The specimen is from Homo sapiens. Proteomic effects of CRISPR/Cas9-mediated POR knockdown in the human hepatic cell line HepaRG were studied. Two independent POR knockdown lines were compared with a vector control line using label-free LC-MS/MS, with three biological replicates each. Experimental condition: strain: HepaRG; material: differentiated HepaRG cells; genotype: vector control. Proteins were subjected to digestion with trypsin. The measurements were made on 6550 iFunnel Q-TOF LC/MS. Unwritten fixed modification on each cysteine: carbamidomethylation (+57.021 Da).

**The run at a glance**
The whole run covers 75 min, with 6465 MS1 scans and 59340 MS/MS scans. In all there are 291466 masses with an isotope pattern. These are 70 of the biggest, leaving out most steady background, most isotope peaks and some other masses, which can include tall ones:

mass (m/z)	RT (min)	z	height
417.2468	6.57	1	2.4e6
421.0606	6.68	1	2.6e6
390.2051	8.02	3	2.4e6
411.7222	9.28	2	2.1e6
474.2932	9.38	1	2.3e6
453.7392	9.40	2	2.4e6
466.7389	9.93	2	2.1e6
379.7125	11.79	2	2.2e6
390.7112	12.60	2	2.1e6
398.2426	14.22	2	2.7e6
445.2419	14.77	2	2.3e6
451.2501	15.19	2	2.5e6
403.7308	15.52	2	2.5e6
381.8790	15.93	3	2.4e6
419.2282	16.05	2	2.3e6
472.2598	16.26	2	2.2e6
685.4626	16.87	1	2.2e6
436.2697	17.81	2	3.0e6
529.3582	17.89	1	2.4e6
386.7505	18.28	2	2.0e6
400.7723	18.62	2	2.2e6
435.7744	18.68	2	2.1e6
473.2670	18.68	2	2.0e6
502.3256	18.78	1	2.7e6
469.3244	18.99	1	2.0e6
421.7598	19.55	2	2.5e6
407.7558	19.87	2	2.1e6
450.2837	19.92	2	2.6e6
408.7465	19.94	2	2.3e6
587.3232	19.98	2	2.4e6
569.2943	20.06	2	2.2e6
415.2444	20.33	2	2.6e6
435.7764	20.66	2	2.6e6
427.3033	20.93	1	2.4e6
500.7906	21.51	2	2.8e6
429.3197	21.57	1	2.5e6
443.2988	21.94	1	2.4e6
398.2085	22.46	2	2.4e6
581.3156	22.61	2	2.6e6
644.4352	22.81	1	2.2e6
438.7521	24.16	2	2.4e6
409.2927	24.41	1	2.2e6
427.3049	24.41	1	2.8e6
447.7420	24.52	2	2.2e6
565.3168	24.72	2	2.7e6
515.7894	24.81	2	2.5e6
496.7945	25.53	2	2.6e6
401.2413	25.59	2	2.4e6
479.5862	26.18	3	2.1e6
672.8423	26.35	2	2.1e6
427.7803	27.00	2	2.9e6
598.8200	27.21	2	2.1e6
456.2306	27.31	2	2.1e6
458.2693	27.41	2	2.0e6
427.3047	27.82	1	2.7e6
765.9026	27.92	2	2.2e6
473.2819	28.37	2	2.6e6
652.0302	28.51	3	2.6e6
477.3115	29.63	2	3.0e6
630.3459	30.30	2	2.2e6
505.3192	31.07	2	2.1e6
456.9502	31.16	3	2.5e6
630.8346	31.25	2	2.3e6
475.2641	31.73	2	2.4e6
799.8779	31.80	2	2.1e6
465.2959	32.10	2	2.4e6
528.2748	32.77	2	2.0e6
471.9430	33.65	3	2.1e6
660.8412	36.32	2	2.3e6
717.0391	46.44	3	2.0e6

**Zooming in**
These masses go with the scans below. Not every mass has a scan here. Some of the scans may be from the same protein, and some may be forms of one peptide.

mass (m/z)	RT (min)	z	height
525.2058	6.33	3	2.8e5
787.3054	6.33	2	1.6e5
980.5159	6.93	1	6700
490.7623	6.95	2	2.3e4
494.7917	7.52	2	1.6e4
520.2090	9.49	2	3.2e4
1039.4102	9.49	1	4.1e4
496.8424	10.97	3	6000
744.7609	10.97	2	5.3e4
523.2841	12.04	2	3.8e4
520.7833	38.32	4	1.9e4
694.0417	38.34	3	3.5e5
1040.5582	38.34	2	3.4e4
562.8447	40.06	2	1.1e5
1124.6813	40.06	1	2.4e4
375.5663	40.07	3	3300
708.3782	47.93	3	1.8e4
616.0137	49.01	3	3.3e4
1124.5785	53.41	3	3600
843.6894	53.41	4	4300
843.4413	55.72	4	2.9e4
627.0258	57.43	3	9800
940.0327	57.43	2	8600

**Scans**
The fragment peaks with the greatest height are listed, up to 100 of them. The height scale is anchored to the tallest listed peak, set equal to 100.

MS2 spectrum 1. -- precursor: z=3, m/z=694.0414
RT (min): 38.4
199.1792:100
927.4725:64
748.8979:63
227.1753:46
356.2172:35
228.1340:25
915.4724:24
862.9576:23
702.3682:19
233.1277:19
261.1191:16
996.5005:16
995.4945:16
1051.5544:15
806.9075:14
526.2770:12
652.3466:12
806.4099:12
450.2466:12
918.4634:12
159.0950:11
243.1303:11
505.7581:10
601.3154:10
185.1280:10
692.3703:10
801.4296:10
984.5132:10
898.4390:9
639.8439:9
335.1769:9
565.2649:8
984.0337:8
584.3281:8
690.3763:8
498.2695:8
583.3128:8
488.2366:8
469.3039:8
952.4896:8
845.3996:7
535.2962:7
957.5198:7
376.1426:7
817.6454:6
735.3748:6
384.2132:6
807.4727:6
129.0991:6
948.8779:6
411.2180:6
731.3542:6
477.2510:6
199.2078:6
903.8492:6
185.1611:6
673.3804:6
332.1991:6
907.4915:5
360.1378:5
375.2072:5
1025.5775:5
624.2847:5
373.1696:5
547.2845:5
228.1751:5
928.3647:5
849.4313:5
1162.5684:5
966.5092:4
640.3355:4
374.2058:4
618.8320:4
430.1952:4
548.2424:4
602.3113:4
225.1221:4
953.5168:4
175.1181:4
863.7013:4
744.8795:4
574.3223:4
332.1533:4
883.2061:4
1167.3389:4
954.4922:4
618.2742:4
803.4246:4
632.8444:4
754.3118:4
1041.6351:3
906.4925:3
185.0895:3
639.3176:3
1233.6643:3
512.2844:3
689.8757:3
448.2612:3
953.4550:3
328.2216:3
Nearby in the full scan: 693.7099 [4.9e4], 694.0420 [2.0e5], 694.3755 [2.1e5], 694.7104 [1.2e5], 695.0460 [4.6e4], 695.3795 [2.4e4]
Putative peptide: LLEIDPYLKPYAVDFQR
Assignment confidence: 99%
Also possible: none found
From: 1,4-alpha-glucan-branching enzyme (GBE1, Q04446)
Annotation: 175.1181 -> y1, 450.2466 -> y3, 565.2649 -> y4, 735.3748 -> y6, 898.4390 -> y7, 995.4945 -> y8, 618.8320 -> y10++, 748.8979 -> y12++, 806.4099 -> y13++, 862.9576 -> y14++, 927.4725 -> y15++, 984.0337 -> y16++, 227.1753 -> b2, 356.2172 -> b3, 469.3039 -> b4, 584.3281 -> b5, 957.5198 -> b8, 673.3804 -> b11++, 953.5168 -> b16++, 548.2424 -> y4-NH3, 918.4634 -> y15-H2O++, 199.1792 -> a2, 328.2216 -> a3, 374.2058 -> int(PYL), 806.9075 -> y13++ iso1, 996.5005 -> y8 iso1

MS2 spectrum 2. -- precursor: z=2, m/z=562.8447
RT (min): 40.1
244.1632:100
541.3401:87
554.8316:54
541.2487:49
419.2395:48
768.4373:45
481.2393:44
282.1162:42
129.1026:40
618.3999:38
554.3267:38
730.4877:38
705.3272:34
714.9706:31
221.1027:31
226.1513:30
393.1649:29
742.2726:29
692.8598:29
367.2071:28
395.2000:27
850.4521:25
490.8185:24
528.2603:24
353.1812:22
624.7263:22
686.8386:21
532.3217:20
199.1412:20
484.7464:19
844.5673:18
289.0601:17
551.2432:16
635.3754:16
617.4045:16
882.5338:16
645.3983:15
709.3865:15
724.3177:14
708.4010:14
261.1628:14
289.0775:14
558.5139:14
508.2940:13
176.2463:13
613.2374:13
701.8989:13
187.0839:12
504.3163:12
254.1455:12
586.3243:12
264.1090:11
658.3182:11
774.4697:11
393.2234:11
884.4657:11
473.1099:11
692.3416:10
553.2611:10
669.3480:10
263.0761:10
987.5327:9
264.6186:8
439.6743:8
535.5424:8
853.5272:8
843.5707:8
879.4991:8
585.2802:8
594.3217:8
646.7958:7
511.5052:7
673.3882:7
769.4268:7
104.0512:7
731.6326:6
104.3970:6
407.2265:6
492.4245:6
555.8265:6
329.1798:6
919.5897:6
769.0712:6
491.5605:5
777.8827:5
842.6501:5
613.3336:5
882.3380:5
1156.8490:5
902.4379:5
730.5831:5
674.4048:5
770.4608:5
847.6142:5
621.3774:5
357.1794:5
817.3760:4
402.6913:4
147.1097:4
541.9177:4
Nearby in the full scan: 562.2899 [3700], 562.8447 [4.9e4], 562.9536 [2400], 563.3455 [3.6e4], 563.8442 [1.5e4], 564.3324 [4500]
Putative peptide: (+43.01)-THILLFLPK
Assignment confidence: 85%
Also possible: none found
From: Protein disulfide-isomerase (P4HB, P07237)
Annotation: 244.1632 -> y2, 504.3163 -> y4, 617.4045 -> y5, 730.4877 -> y6, 843.5707 -> y7, 490.8185 -> y8++, 282.1162 -> b2, 395.2000 -> b3, 508.2940 -> b4, 621.3774 -> b5, 768.4373 -> b6, 129.1026 -> y1-H2O, 264.1090 -> b2-H2O, 367.2071 -> a3, 554.3267 -> prec-NH3++

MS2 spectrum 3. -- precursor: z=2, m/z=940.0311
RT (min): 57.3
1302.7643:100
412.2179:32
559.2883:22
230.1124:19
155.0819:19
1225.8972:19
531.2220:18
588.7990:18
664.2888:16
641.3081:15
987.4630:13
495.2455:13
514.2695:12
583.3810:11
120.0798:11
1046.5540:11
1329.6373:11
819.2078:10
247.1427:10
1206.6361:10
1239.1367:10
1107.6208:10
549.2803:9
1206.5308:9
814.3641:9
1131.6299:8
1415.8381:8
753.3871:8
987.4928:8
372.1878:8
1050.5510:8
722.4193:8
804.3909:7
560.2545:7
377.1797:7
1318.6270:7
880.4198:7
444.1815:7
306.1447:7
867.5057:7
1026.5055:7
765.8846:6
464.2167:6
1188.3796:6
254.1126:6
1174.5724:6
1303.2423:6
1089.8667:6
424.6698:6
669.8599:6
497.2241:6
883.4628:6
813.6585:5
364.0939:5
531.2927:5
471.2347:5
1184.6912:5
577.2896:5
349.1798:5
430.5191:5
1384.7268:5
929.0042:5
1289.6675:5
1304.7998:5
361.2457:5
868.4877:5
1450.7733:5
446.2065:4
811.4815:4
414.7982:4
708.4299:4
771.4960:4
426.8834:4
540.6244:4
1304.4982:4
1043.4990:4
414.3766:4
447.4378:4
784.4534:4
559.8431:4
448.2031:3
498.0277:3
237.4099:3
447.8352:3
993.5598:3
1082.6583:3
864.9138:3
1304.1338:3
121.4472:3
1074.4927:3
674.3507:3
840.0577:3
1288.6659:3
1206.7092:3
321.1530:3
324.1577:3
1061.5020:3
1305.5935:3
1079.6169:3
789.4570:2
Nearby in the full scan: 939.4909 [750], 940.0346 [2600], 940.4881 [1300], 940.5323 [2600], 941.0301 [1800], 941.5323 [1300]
Putative peptide: TGAFSIPVIQIVYETLK
Assignment confidence: 90%
Also possible: none found
From: ATP-dependent RNA helicase DDX1 (DDX1, Q92499)
Annotation: 361.2457 -> y3, 993.5598 -> y8, 1302.7643 -> y11, 1415.8381 -> y12, 708.4299 -> y12++, 230.1124 -> b3, 377.1797 -> b4, 464.2167 -> b5, 577.2896 -> b6, 674.3507 -> b7, 446.2065 -> b5-H2O, 559.2883 -> b6-H2O, 868.4877 -> b9-H2O, 306.1447 -> int(AFS), 120.0798 -> immonium F

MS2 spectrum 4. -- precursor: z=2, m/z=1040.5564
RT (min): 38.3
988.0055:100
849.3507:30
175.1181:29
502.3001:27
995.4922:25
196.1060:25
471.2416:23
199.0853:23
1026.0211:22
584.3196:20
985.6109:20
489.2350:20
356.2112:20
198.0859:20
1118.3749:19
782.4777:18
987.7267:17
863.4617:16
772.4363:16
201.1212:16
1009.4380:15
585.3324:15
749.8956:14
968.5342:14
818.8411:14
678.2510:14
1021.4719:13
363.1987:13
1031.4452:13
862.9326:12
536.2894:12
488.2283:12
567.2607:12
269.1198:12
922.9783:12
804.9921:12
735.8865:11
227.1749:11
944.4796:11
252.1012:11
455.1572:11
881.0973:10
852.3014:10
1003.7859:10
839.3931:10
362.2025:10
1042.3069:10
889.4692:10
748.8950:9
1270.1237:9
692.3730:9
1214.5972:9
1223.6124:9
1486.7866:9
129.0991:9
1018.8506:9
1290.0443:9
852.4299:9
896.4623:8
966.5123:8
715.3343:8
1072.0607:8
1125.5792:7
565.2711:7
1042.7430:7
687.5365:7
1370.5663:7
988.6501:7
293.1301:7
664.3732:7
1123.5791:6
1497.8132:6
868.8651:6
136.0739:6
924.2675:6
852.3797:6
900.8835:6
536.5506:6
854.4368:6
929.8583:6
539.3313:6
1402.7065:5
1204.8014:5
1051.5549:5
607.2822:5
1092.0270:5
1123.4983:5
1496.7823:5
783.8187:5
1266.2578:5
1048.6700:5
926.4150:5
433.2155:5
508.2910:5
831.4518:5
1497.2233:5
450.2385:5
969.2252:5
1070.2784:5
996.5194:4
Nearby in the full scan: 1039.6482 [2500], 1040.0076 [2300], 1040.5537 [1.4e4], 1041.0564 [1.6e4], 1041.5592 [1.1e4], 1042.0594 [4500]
The same neutral mass as scan 1, in a different charge state and at about the same time. Shared peaks include scan 1's b2, b3, b5, y1, y3, y4, y8 and y12++.
Putative peptide: LLEIDPYLKPYAVDFQR
Assignment confidence: 99%
Also possible: none found
From: 1,4-alpha-glucan-branching enzyme (GBE1, Q04446)
Annotation: 175.1181 -> y1, 450.2385 -> y3, 565.2711 -> y4, 995.4922 -> y8, 1123.5791 -> y9, 1496.7823 -> y12, 748.8950 -> y12++, 227.1749 -> b2, 356.2112 -> b3, 584.3196 -> b5, 889.4692 -> b15++, 433.2155 -> y3-NH3, 854.4368 -> y14-NH3++, 664.3732 -> b11-H2O++, 1497.8132 -> b13-H2O, 944.4796 -> b16-H2O++, 136.0739 -> immonium Y

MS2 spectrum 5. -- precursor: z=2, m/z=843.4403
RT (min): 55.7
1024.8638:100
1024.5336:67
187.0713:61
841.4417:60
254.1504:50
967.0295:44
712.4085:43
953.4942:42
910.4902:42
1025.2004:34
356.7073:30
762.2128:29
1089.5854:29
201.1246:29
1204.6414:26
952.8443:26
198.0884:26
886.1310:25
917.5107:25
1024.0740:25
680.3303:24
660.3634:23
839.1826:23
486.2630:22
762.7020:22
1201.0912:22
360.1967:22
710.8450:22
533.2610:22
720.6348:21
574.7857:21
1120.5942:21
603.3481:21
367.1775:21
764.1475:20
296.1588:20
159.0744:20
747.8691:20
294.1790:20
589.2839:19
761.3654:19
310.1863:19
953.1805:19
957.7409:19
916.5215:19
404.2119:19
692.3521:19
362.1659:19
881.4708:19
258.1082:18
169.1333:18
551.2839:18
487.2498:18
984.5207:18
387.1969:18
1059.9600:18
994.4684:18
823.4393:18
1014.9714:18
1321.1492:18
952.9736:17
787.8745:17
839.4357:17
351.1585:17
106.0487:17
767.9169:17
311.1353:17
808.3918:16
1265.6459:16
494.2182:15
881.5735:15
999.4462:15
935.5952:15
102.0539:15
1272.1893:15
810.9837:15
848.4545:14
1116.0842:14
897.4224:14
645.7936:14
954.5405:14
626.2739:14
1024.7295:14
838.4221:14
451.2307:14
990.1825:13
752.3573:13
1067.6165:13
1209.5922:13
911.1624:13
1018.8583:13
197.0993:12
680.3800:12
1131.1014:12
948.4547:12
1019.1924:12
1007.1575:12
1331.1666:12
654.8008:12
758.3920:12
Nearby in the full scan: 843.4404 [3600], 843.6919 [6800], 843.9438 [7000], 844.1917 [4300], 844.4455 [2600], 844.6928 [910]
Putative peptide: TPTKSFAVYAATATEK
Assignment confidence: 60%
Also possible: none found
From: Pleckstrin homology domain-containing family F member 2 (PLEKHF2, Q9H8W4), if the peptide is right
Annotation: 953.4942 -> y9, 1024.5336 -> y10, 102.0539 -> immonium E

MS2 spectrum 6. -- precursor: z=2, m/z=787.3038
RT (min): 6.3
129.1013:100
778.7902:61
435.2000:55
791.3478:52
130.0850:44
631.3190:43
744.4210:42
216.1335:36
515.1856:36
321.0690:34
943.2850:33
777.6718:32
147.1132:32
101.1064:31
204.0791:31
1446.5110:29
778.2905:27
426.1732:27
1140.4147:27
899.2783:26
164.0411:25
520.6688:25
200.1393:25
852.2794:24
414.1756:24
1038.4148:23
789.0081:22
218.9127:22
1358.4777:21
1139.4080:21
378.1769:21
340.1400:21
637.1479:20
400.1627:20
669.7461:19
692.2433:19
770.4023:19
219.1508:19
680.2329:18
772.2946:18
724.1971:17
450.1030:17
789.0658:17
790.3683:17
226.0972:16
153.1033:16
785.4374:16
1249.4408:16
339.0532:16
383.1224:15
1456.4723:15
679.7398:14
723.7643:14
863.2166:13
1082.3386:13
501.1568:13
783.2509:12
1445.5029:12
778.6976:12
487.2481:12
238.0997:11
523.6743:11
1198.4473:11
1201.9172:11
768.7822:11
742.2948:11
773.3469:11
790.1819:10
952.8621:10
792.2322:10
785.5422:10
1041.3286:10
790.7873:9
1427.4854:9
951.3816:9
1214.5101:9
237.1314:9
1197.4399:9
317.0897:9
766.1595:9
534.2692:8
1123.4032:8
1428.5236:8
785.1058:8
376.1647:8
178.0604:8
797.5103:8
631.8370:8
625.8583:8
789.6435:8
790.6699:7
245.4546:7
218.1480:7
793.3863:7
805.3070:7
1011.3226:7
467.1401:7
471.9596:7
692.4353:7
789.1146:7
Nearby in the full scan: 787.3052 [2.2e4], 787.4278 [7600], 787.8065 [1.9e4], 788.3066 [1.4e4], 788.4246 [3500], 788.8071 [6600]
Putative peptide: KSCCSCCPVGCAK
Assignment confidence: 99%
Also possible: none found
From: Metallothionein-2 (MT2A, P02795) (or a close relative)
Annotation: 147.1132 -> y1, 218.1480 -> y2, 378.1769 -> y3, 435.2000 -> y4, 534.2692 -> y5, 631.3190 -> y6, 791.3478 -> y7, 951.3816 -> y8, 1038.4148 -> y9, 1198.4473 -> y10, 1358.4777 -> y11, 679.7398 -> y11++, 1445.5029 -> y12, 216.1335 -> b2, 376.1647 -> b3, 783.2509 -> b6, 943.2850 -> b7, 520.6688 -> b8++, 1139.4080 -> b9, 1427.4854 -> b12, 129.1013 -> y1-H2O, 130.0850 -> y1-NH3, 200.1393 -> y2-H2O, 383.1224 -> b6-H2O++, 101.1064 -> a1, 778.2905 -> prec-H2O++, 778.7902 -> prec-NH3++, 414.1756 -> int(CPVG), 1140.4147 -> b9 iso1

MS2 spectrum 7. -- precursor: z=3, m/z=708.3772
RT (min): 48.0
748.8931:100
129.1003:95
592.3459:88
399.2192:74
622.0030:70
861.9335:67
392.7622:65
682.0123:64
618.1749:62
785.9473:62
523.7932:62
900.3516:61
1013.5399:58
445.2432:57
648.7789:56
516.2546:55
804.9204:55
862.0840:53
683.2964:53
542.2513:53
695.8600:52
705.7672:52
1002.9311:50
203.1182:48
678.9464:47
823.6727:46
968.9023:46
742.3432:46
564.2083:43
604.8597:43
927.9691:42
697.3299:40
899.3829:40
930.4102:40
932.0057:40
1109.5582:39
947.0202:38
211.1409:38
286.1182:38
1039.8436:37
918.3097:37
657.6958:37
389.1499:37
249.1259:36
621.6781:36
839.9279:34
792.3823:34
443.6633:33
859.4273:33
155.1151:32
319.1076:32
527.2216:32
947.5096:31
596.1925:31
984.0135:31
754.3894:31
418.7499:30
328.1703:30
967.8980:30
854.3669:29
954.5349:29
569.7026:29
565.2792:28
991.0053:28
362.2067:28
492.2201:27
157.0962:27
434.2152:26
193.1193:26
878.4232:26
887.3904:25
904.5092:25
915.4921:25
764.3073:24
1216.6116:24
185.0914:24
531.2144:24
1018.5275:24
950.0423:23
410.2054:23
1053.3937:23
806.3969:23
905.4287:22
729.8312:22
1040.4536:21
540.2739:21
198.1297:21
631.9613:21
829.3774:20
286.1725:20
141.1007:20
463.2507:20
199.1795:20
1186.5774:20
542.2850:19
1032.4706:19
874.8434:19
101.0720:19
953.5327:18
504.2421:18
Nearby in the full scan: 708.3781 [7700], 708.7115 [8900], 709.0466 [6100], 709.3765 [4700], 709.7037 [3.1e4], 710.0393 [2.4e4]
Putative peptide: unidentified

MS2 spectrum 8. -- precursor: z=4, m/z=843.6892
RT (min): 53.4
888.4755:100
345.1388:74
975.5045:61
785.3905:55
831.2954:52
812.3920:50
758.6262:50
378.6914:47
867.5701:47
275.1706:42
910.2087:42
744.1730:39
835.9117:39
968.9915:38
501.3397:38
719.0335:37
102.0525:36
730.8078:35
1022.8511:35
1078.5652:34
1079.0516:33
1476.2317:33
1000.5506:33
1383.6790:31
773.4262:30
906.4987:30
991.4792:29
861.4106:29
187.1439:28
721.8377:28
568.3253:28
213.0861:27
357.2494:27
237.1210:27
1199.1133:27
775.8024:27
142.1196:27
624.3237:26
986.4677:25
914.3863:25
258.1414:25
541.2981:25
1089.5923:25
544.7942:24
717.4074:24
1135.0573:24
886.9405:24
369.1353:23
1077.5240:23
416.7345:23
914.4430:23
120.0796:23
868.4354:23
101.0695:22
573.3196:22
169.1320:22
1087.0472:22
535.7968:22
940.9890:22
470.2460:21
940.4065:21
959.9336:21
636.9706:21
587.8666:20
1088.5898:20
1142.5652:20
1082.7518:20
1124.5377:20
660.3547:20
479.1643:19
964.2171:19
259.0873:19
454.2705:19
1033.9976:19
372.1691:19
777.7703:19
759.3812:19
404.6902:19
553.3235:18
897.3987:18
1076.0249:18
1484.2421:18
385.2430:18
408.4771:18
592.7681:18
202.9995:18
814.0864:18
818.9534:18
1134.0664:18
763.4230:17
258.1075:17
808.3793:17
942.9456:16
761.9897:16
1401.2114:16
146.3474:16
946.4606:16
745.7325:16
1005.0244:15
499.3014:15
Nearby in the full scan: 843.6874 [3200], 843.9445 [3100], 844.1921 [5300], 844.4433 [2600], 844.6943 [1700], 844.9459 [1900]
Putative peptide: LTGLTSSIPEMILGHLFSQEELSGNSELIQK
Assignment confidence: 90%
Also possible: none found
From: Protein NDRG2 (NDRG2, Q9UN36)
Annotation: 275.1706 -> y2, 501.3397 -> y4, 717.4074 -> y6, 888.4755 -> y8, 975.5045 -> y9, 1088.5898 -> y10, 544.7942 -> y10++, 385.2430 -> b4, 573.3196 -> b6, 660.3547 -> b7, 773.4262 -> b8, 1142.5652 -> b21++, 1199.1133 -> b22++, 258.1414 -> y2-NH3, 535.7968 -> y10-H2O++, 1005.0244 -> b19-NH3++, 1134.0664 -> b21-NH3++, 1484.2421 -> b28-NH3++, 187.1439 -> a2, 357.2494 -> a4, 345.1388 -> int(SQE), 101.0695 -> immonium Q, 120.0796 -> immonium F, 1089.5923 -> y10 iso1

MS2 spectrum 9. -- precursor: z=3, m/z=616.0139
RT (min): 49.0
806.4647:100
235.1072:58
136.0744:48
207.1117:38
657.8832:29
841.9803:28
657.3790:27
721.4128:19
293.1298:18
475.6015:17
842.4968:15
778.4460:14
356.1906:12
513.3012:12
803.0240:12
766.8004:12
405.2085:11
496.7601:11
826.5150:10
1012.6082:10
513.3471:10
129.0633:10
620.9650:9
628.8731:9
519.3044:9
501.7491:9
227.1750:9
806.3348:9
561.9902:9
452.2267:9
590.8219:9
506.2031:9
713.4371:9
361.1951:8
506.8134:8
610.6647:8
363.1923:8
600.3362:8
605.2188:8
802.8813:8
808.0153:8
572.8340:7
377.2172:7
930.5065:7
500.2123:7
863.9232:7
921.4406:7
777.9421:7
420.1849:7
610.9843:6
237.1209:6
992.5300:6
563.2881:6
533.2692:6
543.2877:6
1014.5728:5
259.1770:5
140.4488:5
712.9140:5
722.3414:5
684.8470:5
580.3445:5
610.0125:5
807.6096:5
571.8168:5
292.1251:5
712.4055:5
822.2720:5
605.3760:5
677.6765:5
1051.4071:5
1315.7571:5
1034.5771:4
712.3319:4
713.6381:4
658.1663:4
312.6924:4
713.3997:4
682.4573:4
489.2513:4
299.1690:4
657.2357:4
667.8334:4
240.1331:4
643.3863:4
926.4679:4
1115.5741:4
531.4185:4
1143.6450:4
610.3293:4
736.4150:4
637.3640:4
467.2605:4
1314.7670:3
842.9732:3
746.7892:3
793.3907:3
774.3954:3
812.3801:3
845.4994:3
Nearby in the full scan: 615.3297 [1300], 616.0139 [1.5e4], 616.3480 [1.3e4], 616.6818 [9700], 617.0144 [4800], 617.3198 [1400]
Putative peptide: YAGLQGLMSVLAEIRPK
Assignment confidence: 99%
Also possible: none found
From: Glycogen debranching enzyme (AGL, P35573)
Annotation: 513.3471 -> y4, 713.4371 -> y6, 826.5150 -> y7, 1012.6082 -> y9, 506.8134 -> y9++, 1143.6450 -> y10, 628.8731 -> y11++, 657.3790 -> y12++, 721.4128 -> y13++, 777.9421 -> y14++, 806.4647 -> y15++, 841.9803 -> y16++, 235.1072 -> b2, 292.1251 -> b3, 405.2085 -> b4, 533.2692 -> b5, 921.4406 -> b9, 312.6924 -> y5-H2O++, 712.4055 -> y13-H2O++, 712.9140 -> y13-NH3++, 1115.5741 -> b11-H2O, 207.1117 -> a2, 377.2172 -> a4, 610.0125 -> prec-H2O+++, 610.3293 -> prec-NH3+++, 299.1690 -> int(GLQ), 356.1906 -> int(GLQG), 136.0744 -> immonium Y, 610.6647 -> prec-NH3+++ iso1, 657.8832 -> y12++ iso1

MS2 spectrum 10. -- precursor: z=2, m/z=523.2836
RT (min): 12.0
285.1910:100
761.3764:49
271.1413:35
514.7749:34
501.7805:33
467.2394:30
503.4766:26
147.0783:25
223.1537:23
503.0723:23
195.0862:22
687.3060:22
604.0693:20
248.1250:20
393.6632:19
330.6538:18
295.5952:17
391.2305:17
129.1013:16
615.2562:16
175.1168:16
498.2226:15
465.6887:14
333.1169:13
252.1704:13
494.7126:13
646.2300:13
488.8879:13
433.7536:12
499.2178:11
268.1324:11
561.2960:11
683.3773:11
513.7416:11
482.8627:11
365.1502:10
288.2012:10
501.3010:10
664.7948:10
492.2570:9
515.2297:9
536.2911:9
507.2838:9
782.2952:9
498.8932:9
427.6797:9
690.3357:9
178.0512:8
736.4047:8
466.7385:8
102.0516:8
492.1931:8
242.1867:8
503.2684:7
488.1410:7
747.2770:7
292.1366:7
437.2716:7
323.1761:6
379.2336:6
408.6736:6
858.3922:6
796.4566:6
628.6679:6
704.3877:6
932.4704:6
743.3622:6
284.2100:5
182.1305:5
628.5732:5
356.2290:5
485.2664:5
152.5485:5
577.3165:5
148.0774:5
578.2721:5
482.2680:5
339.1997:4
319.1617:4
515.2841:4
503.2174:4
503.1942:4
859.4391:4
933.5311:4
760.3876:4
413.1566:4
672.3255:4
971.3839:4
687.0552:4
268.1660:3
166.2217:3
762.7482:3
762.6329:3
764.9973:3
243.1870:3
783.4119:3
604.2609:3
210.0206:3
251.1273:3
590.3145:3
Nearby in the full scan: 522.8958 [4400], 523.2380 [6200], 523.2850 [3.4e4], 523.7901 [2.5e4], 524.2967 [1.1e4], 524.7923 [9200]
Putative peptide: LK(+43.01)AEGSEIR
Assignment confidence: 90%
Also possible: none found
From: Protein disulfide-isomerase (P4HB, P07237)
Annotation: 175.1168 -> y1, 288.2012 -> y2, 561.2960 -> y5, 690.3357 -> y6, 761.3764 -> y7, 932.4704 -> y8, 466.7385 -> y8++, 285.1910 -> b2, 356.2290 -> b3, 485.2664 -> b4, 672.3255 -> y6-H2O, 743.3622 -> y7-H2O, 268.1660 -> b2-NH3, 339.1997 -> b3-NH3, 514.7749 -> prec-NH3++

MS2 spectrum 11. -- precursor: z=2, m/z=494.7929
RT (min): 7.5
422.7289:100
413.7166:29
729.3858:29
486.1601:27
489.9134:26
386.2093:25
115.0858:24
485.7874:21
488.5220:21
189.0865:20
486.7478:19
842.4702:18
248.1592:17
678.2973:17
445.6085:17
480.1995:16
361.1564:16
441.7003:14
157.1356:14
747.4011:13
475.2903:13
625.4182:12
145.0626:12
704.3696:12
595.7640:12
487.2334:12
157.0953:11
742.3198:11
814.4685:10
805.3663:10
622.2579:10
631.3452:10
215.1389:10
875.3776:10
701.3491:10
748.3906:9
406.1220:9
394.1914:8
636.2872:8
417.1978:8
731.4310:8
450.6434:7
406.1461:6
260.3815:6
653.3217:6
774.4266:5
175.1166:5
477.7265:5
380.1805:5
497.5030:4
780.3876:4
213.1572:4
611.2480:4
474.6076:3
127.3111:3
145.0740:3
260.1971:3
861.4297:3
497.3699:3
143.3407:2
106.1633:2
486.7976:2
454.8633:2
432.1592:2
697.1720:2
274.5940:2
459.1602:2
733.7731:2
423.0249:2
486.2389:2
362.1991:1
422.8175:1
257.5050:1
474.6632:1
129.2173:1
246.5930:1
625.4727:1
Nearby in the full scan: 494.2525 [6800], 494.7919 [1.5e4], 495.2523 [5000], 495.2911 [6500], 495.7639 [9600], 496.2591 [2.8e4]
Putative peptide: no confident match

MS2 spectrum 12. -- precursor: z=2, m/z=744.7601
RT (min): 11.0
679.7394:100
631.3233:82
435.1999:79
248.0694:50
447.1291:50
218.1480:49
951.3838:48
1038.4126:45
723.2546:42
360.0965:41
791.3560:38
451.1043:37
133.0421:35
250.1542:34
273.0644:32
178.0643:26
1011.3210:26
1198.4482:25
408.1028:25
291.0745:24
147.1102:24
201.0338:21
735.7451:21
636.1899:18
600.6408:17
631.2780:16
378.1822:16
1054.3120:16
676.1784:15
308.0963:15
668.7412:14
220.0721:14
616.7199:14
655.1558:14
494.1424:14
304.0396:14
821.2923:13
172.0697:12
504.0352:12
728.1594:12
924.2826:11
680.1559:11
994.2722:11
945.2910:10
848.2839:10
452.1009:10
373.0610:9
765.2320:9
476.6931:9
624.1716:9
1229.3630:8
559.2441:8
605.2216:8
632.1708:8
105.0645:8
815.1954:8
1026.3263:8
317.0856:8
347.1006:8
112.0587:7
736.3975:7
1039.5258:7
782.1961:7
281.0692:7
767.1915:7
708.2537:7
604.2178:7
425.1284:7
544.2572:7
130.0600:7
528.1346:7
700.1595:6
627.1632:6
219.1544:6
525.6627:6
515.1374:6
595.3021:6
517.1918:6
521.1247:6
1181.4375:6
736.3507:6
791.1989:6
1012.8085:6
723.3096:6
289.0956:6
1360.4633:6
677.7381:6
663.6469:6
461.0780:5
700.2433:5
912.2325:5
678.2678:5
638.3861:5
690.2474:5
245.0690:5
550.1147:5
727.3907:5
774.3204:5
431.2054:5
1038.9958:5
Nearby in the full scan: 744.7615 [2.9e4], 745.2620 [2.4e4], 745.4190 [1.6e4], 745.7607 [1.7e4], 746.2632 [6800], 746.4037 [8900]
Against scan 6, this peptide measures about 85.09 Da lighter. Shared peaks include scan 6's y3, y4, y6, y7, y8, y9, y10 and y11++. Moved by the same mass: that scan's b3 to 291.0745 (b2 here), b9 to 1054.3120 (b8 here).
Putative peptide: (+43.01)-SCCSCCPVGCAK
Assignment confidence: 90%
Also possible: none found
From: Metallothionein-2 (MT2A, P02795) (or a close relative)
Annotation: 147.1102 -> y1, 218.1480 -> y2, 378.1822 -> y3, 435.1999 -> y4, 631.3233 -> y6, 791.3560 -> y7, 951.3838 -> y8, 1038.4126 -> y9, 1198.4482 -> y10, 679.7394 -> y11++, 291.0745 -> b2, 451.1043 -> b3, 1054.3120 -> b8, 774.3204 -> y7-NH3, 1181.4375 -> y10-NH3, 273.0644 -> b2-H2O, 680.1559 -> b5-H2O, 1026.3263 -> a8, 735.7451 -> prec-H2O++, 220.0721 -> int(CS-CO), 248.0694 -> int(CS), 289.0956 -> int(GCA), 133.0421 -> immonium C(cam)

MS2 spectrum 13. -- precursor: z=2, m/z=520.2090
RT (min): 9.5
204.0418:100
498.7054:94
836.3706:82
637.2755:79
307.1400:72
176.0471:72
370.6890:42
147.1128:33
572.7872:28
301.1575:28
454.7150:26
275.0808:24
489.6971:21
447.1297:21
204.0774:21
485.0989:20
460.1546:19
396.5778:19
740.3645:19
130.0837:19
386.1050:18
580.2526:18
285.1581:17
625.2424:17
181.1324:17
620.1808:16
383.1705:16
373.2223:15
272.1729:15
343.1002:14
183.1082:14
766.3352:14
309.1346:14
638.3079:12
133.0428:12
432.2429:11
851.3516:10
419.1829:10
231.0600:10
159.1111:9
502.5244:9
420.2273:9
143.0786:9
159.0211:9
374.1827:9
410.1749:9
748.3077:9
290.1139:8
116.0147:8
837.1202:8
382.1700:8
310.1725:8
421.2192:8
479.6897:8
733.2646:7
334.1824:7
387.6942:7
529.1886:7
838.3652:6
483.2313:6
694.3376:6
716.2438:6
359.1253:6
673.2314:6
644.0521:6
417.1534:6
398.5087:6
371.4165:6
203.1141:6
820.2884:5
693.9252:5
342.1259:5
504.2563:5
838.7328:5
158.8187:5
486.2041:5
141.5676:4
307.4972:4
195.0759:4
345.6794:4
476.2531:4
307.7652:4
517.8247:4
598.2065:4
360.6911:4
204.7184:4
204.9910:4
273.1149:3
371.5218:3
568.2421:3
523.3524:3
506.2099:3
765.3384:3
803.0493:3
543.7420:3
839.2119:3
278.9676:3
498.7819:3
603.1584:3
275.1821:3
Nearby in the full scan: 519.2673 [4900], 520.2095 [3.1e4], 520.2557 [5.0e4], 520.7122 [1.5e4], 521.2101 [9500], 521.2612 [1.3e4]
Putative peptide: (+43.01)-CAQGCICK
Assignment confidence: 90%
Also possible: none found
From: Metallothionein-2 (MT2A, P02795) (or a close relative)
Annotation: 147.1128 -> y1, 307.1400 -> y2, 420.2273 -> y3, 580.2526 -> y4, 637.2755 -> y5, 765.3384 -> y6, 383.1705 -> y6++, 836.3706 -> y7, 204.0418 -> b1, 275.0808 -> b2, 460.1546 -> b4, 620.1808 -> b5, 733.2646 -> b6, 130.0837 -> y1-NH3, 290.1139 -> y2-NH3, 748.3077 -> y6-NH3, 410.1749 -> y7-NH3++, 386.1050 -> b3-NH3, 603.1584 -> b5-NH3, 716.2438 -> b6-NH3, 176.0471 -> a1, 417.1534 -> int(AQGC), 133.0428 -> immonium C(cam)

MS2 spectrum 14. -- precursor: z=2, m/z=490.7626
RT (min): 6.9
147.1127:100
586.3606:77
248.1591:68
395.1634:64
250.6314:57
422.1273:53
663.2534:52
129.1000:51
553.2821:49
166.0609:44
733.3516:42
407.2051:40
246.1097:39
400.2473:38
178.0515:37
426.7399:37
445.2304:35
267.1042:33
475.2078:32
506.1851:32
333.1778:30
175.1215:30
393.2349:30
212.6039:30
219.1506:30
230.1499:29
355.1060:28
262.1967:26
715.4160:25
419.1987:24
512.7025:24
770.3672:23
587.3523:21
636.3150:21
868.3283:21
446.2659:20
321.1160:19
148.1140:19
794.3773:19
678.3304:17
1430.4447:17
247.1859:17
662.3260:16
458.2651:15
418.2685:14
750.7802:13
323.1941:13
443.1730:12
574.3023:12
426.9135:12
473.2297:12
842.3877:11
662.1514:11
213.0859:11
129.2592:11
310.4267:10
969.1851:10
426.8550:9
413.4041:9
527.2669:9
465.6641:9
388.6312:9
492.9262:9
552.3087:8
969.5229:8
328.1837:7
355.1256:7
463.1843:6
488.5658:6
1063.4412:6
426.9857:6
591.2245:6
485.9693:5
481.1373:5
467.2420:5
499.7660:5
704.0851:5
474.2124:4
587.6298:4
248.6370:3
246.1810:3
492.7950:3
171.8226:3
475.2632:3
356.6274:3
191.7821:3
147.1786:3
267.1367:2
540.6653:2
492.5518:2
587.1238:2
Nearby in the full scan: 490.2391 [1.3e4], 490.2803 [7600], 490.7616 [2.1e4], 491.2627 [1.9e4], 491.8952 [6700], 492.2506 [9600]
Putative peptide: (+42.01)-SHQPAVATK
Assignment confidence: 99%
Also possible: none found
From: Isoform 2 of Metalloreductase STEAP3 (STEAP3, Q658P3-2)
Annotation: 147.1127 -> y1, 248.1591 -> y2, 418.2685 -> y4, 586.3606 -> y6, 267.1042 -> b2, 395.1634 -> b3, 662.3260 -> b6, 733.3516 -> b7, 230.1499 -> y2-H2O, 474.2124 -> b4-H2O, 148.1140 -> y1 iso1

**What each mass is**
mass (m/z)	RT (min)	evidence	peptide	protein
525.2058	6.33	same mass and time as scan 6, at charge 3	KSCCSCCPVGCAK	MT2A (or a close relative)
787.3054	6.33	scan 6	KSCCSCCPVGCAK	MT2A (or a close relative)
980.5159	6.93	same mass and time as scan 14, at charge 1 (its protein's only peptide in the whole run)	(+42.01)-SHQPAVATK	STEAP3 (rests on one peptide)
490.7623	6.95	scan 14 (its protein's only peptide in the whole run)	(+42.01)-SHQPAVATK	STEAP3 (rests on one peptide)
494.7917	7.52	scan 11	unassigned	-
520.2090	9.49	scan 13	(+43.01)-CAQGCICK	MT2A (or a close relative)
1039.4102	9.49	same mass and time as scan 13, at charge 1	(+43.01)-CAQGCICK	MT2A (or a close relative)
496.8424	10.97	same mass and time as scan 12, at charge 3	(+43.01)-SCCSCCPVGCAK	MT2A (or a close relative)
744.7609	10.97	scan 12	(+43.01)-SCCSCCPVGCAK	MT2A (or a close relative)
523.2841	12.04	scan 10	LK(+43.01)AEGSEIR	P4HB
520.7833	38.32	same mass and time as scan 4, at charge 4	LLEIDPYLKPYAVDFQR	GBE1
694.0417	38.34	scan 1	LLEIDPYLKPYAVDFQR	GBE1
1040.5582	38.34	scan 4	LLEIDPYLKPYAVDFQR	GBE1
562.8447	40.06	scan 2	(+43.01)-THILLFLPK	P4HB
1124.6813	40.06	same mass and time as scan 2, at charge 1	(+43.01)-THILLFLPK	P4HB
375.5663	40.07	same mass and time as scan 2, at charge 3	(+43.01)-THILLFLPK	P4HB
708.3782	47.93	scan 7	unassigned	-
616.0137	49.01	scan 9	YAGLQGLMSVLAEIRPK	AGL
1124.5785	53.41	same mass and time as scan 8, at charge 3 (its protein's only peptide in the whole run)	LTGLTSSIPEMILGHLFSQEELSGNSELIQK	NDRG2 (rests on one peptide)
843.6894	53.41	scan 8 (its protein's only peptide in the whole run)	LTGLTSSIPEMILGHLFSQEELSGNSELIQK	NDRG2 (rests on one peptide)
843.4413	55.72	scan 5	TPTKSFAVYAATATEK (uncertain)	PLEKHF2, if the peptide is right
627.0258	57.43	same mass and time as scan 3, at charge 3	TGAFSIPVIQIVYETLK	DDX1
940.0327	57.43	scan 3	TGAFSIPVIQIVYETLK	DDX1

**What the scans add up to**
- Scans 2 and 10: 2 peptides of Protein disulfide-isomerase (P4HB, P07237). These scans cover residues 70-78 and 255-263 of its 508 residues.
- Scans 6, 12 and 13: 3 peptides of Metallothionein-2 (MT2A, P02795). These scans cover residues 31-51 of its 61 residues. Each could also come from a close relative.